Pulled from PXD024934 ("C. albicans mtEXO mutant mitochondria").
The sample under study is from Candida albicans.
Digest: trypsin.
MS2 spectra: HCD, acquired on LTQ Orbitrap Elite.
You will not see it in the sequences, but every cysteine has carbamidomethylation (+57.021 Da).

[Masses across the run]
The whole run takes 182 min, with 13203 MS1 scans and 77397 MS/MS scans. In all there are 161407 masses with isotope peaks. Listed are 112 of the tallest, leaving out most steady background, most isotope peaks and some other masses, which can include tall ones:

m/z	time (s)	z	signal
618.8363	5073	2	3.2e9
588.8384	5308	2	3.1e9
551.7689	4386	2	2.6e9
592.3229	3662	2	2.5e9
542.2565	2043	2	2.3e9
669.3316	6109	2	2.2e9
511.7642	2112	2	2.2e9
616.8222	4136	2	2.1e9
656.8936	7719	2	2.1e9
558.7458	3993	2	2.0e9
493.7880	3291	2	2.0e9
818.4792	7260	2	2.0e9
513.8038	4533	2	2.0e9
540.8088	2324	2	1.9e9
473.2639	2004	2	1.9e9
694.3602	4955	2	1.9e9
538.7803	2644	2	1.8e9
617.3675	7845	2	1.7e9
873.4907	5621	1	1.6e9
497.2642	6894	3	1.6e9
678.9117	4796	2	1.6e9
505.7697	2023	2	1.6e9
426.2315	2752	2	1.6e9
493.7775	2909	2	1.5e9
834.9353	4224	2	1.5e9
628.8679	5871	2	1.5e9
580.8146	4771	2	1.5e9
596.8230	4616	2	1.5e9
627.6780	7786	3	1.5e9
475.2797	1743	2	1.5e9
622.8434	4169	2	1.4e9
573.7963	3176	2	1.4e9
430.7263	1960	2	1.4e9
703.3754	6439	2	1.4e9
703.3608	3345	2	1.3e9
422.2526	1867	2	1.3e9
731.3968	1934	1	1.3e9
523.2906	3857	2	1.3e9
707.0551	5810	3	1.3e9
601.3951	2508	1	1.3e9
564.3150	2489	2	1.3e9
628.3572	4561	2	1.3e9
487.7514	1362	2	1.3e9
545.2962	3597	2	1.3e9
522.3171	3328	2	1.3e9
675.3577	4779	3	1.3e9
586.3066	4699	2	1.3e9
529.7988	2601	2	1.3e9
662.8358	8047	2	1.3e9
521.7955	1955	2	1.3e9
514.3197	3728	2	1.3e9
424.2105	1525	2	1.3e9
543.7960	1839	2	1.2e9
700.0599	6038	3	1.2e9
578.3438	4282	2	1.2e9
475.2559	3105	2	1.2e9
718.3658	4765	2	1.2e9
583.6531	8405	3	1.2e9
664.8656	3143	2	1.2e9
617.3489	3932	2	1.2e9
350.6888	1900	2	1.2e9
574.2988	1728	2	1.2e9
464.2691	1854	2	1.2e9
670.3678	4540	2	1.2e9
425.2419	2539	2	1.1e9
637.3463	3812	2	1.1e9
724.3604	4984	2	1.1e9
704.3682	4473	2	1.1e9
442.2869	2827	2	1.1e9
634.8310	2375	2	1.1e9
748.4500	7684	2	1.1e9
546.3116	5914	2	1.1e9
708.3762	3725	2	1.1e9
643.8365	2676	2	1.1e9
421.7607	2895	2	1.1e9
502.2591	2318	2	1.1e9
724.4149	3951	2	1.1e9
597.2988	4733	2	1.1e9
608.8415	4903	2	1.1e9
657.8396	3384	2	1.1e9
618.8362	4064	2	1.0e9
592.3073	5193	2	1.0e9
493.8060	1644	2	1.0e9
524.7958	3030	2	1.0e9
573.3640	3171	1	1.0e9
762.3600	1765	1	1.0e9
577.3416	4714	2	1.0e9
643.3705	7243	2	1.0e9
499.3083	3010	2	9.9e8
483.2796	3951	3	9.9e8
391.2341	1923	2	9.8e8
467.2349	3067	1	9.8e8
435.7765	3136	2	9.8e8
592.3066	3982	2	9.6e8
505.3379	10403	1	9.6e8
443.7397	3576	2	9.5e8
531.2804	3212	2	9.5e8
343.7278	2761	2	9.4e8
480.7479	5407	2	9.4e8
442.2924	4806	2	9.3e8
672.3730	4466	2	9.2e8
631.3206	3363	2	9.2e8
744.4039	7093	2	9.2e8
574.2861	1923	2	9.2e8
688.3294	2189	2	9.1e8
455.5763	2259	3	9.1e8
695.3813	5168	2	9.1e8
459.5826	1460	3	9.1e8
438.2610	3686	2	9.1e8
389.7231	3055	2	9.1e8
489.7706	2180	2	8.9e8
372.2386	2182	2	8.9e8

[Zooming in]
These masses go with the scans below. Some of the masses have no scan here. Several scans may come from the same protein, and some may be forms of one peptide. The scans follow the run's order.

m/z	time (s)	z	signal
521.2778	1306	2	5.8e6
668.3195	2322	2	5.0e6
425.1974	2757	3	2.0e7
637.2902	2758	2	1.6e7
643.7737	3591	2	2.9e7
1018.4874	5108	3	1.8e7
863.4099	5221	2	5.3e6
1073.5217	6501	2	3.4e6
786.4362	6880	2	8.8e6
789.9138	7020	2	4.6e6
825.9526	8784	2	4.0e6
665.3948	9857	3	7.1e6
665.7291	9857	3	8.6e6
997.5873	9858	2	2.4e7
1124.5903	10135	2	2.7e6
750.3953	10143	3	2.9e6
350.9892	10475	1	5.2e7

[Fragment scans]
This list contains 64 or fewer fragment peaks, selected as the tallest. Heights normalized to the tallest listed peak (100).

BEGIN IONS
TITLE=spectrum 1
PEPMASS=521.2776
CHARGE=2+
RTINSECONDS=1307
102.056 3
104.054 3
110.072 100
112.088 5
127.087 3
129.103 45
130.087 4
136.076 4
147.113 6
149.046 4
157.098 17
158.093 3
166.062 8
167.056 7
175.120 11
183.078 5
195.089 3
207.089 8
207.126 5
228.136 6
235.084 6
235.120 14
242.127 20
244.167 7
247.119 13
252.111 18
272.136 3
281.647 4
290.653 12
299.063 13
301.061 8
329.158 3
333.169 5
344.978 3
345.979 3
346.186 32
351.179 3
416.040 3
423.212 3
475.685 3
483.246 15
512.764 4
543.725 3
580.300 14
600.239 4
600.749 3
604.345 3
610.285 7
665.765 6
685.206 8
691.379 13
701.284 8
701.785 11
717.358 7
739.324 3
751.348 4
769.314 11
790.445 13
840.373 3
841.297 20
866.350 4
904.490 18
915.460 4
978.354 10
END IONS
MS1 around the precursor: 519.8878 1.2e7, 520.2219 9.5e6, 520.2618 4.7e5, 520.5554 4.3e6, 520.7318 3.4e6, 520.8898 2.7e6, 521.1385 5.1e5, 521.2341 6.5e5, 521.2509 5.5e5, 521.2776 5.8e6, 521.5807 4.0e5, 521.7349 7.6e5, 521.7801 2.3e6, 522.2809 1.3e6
Candidates, best first:
* HNVSTTINR - very strong
Annotated peaks:
175.120: y1
604.345: y5
691.379: y6
790.445: y7
904.490: y8
252.111: b2
351.179: b3
158.093: y1-17
272.136: y2-17
235.084: b2-17
333.169: b3-18
512.764: prec-17^2
110.072: imm H
112.088: imm R-17

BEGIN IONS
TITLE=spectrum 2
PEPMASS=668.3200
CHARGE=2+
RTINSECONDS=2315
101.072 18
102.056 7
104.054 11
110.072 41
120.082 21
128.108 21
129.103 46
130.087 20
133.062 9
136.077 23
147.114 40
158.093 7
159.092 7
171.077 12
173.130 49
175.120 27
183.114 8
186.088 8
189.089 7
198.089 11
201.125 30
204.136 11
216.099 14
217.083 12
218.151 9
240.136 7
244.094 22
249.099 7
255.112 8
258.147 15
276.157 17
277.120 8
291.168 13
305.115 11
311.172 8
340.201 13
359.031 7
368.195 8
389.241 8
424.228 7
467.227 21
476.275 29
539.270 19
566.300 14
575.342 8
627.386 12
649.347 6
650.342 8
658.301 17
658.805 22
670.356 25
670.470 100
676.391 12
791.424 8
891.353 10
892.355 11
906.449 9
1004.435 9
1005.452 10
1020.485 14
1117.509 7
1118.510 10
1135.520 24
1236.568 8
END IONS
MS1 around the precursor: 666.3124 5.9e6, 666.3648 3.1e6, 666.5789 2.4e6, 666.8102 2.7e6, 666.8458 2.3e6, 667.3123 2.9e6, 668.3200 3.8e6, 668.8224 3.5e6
Candidates, best first:
* VTDNDDTVSLEK - very strong
Annotated peaks:
147.114: y1
276.157: y2
389.241: y3
476.275: y4
575.342: y5
676.391: y6
791.424: y7
906.449: y8
1020.485: y9
1135.520: y10
1236.568: y11
201.125: b2
129.103: y1-18
130.087: y1-17
258.147: y2-18
1117.509: y10-18
183.114: b2-18
173.130: a2
102.056: imm E

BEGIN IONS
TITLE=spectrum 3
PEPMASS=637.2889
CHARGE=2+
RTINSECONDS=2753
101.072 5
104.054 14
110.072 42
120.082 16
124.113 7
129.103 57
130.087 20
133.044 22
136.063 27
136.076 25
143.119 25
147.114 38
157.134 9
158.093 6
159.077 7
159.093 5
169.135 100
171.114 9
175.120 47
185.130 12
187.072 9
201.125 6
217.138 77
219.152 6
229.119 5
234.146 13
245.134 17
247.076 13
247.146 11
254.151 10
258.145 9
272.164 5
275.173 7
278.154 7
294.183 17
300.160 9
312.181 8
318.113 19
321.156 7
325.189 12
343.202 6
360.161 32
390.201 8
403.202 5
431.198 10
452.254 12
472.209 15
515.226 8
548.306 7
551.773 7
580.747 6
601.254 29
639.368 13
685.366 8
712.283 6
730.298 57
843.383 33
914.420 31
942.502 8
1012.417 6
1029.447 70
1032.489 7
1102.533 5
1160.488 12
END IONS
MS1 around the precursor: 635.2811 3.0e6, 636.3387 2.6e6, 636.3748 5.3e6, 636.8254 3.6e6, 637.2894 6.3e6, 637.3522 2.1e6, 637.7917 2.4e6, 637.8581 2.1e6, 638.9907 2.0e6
Candidates, best first:
* LMDALEECHR - very strong
Annotated peaks:
175.120: y1
312.181: y2
472.209: y3
601.254: y4
730.298: y5
843.383: y6
914.420: y7
1029.447: y8
515.226: y8^2
1160.488: y9
580.747: y9^2
245.134: b2
360.161: b3
431.198: b4
158.093: y1-17
712.283: y5-18
1012.417: y8-17
217.138: a2
403.202: a4
157.134: int(AL-28)
159.077: int(DA-28)
185.130: int(AL)
187.072: int(DA)
247.076: int(MD)
318.113: int(MDA)
104.054: imm M
110.072: imm H
133.044: imm C(cam)
Looks chimeric with: GLCGSIHSQVSK/2 at m/z 636.83, with y1 147.114, b2 171.114, y2 234.146, y5 548.306, y6 685.366, y9 942.502, y10 1102.533

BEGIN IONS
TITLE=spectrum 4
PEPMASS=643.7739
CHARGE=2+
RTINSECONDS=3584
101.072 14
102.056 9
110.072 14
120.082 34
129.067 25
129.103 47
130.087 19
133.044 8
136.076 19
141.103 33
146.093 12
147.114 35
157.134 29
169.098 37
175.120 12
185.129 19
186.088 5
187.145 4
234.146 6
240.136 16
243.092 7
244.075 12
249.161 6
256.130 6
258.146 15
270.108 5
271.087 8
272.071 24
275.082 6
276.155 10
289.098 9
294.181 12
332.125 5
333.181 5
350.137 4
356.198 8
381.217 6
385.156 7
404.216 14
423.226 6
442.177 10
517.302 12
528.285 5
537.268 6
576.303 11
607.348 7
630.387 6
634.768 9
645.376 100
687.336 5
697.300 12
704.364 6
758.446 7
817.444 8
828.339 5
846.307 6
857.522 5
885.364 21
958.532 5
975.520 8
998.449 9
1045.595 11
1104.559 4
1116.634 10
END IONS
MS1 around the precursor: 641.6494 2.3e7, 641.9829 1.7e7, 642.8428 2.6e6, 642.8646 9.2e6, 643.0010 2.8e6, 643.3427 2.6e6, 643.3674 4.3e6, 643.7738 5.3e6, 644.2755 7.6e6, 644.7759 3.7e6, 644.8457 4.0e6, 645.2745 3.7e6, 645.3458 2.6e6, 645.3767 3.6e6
Candidates, best first:
* QCLGMCNFEK - very strong
Annotated peaks:
147.114: y1
276.155: y2
423.226: y3
537.268: y4
697.300: y5
828.339: y6
885.364: y7
998.449: y8
289.098: b2
129.103: y1-18
130.087: y1-17
258.146: y2-18
271.087: b2-18
272.071: b2-17
385.156: b3-17
442.177: b4-17
846.307: b7-18
101.072: a1
634.768: prec-18^2
102.056: imm E
120.082: imm F
133.044: imm C(cam)

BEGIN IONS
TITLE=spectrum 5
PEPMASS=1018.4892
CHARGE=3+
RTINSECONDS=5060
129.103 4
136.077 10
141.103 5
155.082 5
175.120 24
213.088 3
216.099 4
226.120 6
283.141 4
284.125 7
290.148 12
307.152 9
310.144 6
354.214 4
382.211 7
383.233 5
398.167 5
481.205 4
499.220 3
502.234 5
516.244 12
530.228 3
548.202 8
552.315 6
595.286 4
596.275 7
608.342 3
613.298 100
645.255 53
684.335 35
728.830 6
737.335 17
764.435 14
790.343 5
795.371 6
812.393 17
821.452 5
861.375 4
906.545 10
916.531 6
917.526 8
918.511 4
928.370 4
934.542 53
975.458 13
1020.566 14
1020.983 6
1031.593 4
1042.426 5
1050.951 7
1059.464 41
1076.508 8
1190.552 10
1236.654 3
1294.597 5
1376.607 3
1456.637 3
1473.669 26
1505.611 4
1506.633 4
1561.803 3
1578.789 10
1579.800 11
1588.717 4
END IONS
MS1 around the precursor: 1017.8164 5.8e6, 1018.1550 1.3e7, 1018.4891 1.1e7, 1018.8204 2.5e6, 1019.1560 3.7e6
Candidates, best first: unknown

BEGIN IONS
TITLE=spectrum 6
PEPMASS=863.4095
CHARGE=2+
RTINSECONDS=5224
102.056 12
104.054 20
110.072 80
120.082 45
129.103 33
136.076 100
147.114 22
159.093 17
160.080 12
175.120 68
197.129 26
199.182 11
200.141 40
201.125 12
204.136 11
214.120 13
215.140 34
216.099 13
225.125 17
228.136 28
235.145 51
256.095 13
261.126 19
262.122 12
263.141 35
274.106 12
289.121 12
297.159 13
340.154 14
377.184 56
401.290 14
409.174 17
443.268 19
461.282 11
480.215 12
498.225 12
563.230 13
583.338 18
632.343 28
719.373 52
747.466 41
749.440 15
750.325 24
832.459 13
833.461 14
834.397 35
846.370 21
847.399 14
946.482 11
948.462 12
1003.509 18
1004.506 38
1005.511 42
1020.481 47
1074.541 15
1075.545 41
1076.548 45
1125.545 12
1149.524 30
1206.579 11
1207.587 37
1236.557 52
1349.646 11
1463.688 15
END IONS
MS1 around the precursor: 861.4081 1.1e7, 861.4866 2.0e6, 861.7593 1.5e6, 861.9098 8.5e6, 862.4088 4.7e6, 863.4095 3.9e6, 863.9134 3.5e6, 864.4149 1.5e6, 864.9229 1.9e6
Candidates, best first:
* YVNLSEWDSPSTATR - very strong
Annotated peaks:
175.120: y1
632.343: y6
719.373: y7
834.397: y8
1020.481: y9
1149.524: y10
1236.557: y11
1349.646: y12
1463.688: y13
263.141: b2
377.184: b3
235.145: a2
102.056: imm E
136.076: imm Y
159.093: imm W

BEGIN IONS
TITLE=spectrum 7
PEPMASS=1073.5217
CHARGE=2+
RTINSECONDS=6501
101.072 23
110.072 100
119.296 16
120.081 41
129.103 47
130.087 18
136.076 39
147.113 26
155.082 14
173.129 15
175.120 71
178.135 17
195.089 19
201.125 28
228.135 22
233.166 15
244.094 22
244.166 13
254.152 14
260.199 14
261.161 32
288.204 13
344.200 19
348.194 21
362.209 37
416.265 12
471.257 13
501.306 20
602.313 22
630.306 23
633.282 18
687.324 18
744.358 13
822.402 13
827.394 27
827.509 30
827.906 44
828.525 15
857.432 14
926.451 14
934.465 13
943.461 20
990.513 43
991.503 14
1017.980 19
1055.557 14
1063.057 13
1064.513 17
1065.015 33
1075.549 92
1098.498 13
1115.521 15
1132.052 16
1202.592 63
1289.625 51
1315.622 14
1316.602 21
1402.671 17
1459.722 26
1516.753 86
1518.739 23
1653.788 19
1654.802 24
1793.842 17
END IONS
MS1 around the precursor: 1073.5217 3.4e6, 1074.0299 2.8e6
Candidates, best first:
* IFTMHGGLSPDLNSMEQIR - strong
Annotated peaks:
175.120: y1
288.204: y2
416.265: y3
990.513: y8
1202.592: y10
1289.625: y11
1459.722: y13
1516.753: y14
1653.788: y15
827.394: y15^2
943.461: y17^2
261.161: b2
362.209: b3
630.306: b5
687.324: b6
744.358: b7
857.432: b8
934.465: y17-18^2
344.200: b3-18
926.451: b9-18
233.166: a2
602.313: a5
1064.513: prec-18^2
1065.015: prec-17^2
173.129: int(LS-28)
195.089: int(HG)
201.125: int(LS)
228.135: int(LN)
101.072: imm Q
110.072: imm H
120.081: imm F
1654.802: y15+i

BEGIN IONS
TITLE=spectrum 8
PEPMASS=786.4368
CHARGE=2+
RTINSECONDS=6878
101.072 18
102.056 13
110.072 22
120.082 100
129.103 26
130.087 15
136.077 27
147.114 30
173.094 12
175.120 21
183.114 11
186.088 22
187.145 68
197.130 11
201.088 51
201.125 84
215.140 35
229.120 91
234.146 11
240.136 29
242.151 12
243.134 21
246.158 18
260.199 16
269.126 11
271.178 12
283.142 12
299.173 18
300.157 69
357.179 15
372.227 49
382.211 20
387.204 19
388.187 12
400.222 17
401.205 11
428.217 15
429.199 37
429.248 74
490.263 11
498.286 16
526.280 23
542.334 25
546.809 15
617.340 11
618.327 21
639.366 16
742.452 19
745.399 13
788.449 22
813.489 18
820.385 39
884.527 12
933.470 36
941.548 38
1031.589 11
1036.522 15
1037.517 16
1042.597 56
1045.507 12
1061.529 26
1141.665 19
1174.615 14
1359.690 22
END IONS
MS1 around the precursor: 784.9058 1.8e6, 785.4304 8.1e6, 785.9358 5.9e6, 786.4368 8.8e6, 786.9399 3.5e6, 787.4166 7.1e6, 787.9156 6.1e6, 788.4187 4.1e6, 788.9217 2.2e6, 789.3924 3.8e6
Candidates, best first:
* LENAIQNLTLDISK - strong
Annotated peaks:
147.114: y1
234.146: y2
1031.589: y9
243.134: b2
357.179: b3
428.217: b4
129.103: y1-18
130.087: y1-17
215.140: a2
400.222: a4
101.072: imm Q
102.056: imm E
Looks chimeric with: DLAEVTGAASLIGPGAK/2 at m/z 785.43, with b2 229.120, b3 300.157, y4 372.227, b4 429.199, y5 429.248, y6 542.334, y8 742.452, y9 813.489, y10 884.527, y11 941.548, y12 1042.597, y13 1141.665

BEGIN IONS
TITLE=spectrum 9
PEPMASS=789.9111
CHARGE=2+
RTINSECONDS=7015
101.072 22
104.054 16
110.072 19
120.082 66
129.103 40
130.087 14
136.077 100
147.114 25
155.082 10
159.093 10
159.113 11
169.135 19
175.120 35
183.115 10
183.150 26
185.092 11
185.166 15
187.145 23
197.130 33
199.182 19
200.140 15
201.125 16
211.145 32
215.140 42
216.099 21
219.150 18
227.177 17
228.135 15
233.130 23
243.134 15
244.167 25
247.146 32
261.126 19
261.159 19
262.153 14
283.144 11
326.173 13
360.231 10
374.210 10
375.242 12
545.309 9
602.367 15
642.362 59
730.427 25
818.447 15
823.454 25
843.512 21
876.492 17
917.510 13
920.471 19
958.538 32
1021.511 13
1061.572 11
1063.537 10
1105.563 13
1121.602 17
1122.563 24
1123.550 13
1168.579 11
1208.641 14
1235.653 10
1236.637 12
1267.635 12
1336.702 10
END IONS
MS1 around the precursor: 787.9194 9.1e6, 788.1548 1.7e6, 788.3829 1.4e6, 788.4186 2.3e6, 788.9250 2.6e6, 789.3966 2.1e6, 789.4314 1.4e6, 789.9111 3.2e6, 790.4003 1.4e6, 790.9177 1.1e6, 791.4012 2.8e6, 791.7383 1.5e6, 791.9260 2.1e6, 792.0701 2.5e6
Candidates, best first:
* ELTNYDIQNLLSR - very strong
Annotated peaks:
175.120: y1
262.153: y2
375.242: y3
602.367: y5
730.427: y6
843.512: y7
958.538: y8
1121.602: y9
1235.653: y10
1336.702: y11
243.134: b2
326.173: b3-18
215.140: a2
101.072: imm Q
136.077: imm Y

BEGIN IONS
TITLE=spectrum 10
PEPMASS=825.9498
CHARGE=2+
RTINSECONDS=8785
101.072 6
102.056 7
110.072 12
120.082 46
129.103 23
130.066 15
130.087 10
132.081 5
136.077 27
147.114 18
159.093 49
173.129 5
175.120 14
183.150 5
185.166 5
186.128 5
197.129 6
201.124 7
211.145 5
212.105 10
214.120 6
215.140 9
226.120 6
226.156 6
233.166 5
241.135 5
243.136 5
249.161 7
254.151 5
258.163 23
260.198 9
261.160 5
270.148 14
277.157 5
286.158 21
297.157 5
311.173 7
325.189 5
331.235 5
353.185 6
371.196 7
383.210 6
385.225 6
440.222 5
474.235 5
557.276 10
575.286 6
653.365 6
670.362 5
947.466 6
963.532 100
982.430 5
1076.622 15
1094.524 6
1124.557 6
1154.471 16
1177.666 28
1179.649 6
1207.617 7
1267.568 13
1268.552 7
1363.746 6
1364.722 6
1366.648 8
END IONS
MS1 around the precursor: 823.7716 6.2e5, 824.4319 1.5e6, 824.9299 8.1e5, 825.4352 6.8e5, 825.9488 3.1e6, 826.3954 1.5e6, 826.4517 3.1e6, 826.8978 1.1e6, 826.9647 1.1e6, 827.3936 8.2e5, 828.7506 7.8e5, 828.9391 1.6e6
Candidates, best first:
* SSLWTIPNVLTYTR - strong
Annotated peaks:
175.120: y1
653.365: y5
963.532: y8
1076.622: y9
1177.666: y10
1363.746: y11
474.235: b4
575.286: b5
270.148: b3-18
557.276: b5-18
670.362: b6-18
311.173: int(PNV)
325.189: int(IPN)
136.077: imm Y
159.093: imm W

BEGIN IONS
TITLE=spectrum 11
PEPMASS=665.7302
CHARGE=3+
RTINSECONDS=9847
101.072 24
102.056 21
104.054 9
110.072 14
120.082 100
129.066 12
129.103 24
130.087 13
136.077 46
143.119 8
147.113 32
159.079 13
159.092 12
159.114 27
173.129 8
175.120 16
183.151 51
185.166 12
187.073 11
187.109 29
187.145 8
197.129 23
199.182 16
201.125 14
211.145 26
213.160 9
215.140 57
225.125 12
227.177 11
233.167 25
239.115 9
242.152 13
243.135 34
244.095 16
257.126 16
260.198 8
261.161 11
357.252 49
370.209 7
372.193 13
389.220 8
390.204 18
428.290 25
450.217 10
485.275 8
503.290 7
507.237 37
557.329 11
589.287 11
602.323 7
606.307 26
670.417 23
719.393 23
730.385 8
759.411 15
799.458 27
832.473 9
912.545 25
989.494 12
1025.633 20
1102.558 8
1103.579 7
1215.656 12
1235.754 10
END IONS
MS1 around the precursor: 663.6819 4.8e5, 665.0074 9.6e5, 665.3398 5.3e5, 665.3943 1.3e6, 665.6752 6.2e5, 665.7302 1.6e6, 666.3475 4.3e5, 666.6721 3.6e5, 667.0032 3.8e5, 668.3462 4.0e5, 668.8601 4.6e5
Candidates, best first:
* EIFIQQPILLELEAPIK as its M+1 isotope - very strong
Annotated peaks:
147.113: y1
260.198: y2
357.252: y3
428.290: y4
557.329: y5
670.417: y6
799.458: y7
912.545: y8
1025.633: y9
1235.754: y11
243.135: b2
390.204: b3
503.290: b4
759.411: b6
129.103: y1-18
130.087: y1-17
225.125: b2-18
372.193: b3-18
485.275: b4-18
102.056: a1
215.140: a2
183.151: int(PI-28)
199.182: int(IL-28)
211.145: int(PI)
227.177: int(IL)
233.167: int(IF-28)
242.152: int(IQ)
257.126: int(QQ)
261.161: int(IF)
370.209: int(IQQ)
389.220: int(FIQ)
101.072: imm Q
120.082: imm F

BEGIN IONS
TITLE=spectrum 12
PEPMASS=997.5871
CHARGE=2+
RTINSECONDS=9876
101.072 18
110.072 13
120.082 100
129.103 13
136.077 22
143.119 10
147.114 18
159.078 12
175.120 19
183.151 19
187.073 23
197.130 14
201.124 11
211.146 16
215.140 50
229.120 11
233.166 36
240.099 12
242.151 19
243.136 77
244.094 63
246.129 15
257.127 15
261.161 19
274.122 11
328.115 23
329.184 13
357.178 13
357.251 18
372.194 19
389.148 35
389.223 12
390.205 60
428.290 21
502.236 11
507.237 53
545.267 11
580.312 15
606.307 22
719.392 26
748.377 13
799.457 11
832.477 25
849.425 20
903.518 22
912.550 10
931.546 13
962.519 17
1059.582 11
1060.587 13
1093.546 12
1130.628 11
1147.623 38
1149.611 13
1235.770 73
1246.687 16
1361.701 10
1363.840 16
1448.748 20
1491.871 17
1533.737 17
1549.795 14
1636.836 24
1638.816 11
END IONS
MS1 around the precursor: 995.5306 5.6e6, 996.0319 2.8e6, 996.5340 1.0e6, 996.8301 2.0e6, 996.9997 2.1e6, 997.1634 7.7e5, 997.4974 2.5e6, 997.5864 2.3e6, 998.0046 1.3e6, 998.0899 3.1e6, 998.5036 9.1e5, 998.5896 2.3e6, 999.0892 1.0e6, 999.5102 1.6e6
Candidates, best first:
* EIFIQQPILLELEAPIK - very strong
Annotated peaks:
147.114: y1
357.251: y3
428.290: y4
799.457: y7
912.550: y8
1235.770: y11
1363.840: y12
243.136: b2
390.205: b3
129.103: y1-18
372.194: b3-18
215.140: a2
389.223: int(FIQ)
101.072: imm Q
120.082: imm F
Looks chimeric with: DAGLSTSDVSEVILVGGMSR/2 at m/z 997.00, with y1 175.120, b2 187.073, b3 244.094, b4 357.178, y5 507.237, y6 606.307, y7 719.392, y8 832.477, y9 931.546, y10 1060.587, y11 1147.623, y12 1246.687, y14 1448.748, y15 1549.795, y16 1636.836

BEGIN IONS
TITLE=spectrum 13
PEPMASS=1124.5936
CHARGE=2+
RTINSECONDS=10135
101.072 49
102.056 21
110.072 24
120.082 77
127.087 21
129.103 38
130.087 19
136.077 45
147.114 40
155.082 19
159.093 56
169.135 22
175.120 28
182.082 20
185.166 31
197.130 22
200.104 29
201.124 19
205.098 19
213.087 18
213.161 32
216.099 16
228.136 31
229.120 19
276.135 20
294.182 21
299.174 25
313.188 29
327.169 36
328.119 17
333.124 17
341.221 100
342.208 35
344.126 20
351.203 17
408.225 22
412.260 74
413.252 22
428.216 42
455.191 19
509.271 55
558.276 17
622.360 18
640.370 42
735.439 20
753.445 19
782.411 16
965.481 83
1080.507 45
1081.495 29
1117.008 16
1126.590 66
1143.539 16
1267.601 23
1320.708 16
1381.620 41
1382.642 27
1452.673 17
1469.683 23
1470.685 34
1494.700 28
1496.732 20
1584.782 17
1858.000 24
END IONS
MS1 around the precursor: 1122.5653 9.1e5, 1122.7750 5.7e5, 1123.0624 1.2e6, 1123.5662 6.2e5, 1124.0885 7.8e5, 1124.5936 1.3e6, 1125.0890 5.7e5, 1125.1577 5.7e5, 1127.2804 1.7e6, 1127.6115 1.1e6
Candidates, best first:
* IVQAIDLLDSVDPDMITNFK as its M+1 isotope - very strong
Annotated peaks:
147.114: y1
294.182: y2
408.225: y3
509.271: y4
622.360: y5
965.481: y8
1080.507: y9
1381.620: y12
213.161: b2
341.221: b3
412.260: b4
640.370: b6
753.445: b7
129.103: y1-18
130.087: y1-17
735.439: b7-18
185.166: a2
299.174: int(VQA)
313.188: int(QAI)
344.126: int(PDM)
428.216: int(QAID)
101.072: imm Q
120.082: imm F

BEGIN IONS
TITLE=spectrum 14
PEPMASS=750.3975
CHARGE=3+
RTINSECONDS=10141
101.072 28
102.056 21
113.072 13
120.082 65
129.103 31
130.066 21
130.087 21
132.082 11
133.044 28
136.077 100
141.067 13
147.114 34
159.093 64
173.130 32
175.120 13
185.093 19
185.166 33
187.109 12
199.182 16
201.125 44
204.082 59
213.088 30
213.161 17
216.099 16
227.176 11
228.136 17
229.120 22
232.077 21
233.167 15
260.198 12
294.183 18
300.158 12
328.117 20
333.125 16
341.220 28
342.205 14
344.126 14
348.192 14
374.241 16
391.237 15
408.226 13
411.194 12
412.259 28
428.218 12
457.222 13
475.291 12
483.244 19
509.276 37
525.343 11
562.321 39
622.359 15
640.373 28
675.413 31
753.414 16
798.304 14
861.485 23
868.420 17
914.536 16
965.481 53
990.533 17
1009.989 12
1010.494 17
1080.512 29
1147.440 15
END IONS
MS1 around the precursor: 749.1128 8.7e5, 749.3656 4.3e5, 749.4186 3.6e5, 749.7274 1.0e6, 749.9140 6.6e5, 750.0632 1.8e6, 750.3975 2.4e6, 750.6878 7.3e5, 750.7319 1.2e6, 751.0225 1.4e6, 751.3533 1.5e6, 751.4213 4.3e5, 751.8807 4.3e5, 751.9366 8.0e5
Candidates, best first:
* IVQAIDLLDSVDPDMITNFK as its M+2 isotope - very strong
Annotated peaks:
147.114: y1
294.183: y2
408.226: y3
509.276: y4
622.359: y5
965.481: y8
483.244: y8^2
1080.512: y9
213.161: b2
341.220: b3
412.259: b4
525.343: b5
640.373: b6
129.103: y1-18
130.087: y1-17
185.166: a2
300.158: int(AID)
328.117: int(DPD)
342.205: int(IDL)
428.218: int(QAID)
101.072: imm Q
120.082: imm F

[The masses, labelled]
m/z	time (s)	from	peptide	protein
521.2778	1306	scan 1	HNVSTTINR	TIP20
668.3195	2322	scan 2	VTDNDDTVSLEK	TIP20
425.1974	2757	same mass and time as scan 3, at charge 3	LMDALEECHR	COX assembly mitochondrial protein (A0A1D8PRB8)
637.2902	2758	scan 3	LMDALEECHR	COX assembly mitochondrial protein (A0A1D8PRB8)
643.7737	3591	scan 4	QCLGMCNFEK	COX assembly mitochondrial protein (A0A1D8PRB8)
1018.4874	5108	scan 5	no label	-
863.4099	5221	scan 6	YVNLSEWDSPSTATR	TIP20
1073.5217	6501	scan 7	IFTMHGGLSPDLNSMEQIR	GLC7
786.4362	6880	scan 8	LENAIQNLTLDISK	TIP20
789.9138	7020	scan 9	ELTNYDIQNLLSR	TIP20
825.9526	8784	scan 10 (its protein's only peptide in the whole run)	SSLWTIPNVLTYTR	Cardiolipin synthase (Q5AB72) (rests on one peptide)
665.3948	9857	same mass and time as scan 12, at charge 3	EIFIQQPILLELEAPIK	GLC7
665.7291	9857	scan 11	EIFIQQPILLELEAPIK as its M+1 isotope	GLC7
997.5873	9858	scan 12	EIFIQQPILLELEAPIK	GLC7
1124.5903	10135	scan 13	IVQAIDLLDSVDPDMITNFK as its M+1 isotope	TIP20
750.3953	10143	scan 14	IVQAIDLLDSVDPDMITNFK as its M+2 isotope	TIP20
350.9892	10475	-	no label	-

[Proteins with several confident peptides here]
- Scans 1, 2, 6, 8, 9, 13 and 14: 6 peptides of Tip20p (TIP20, A0A1D8PP62). These scans cover residues 60-73, 110-118, 310-321, 599-613, 722-741 and 769-781 of its 784 residues.
- Scans 3 and 4: 2 peptides of COX assembly mitochondrial protein (CAALFM_C703380WA, A0A1D8PRB8). These scans cover residues 16-25 and 31-40 of its 99 residues.
- Scans 7, 11 and 12: 2 peptides of Serine/threonine-protein phosphatase (GLC7, Q59N42). These scans cover residues 47-63 and 172-190 of its 330 residues.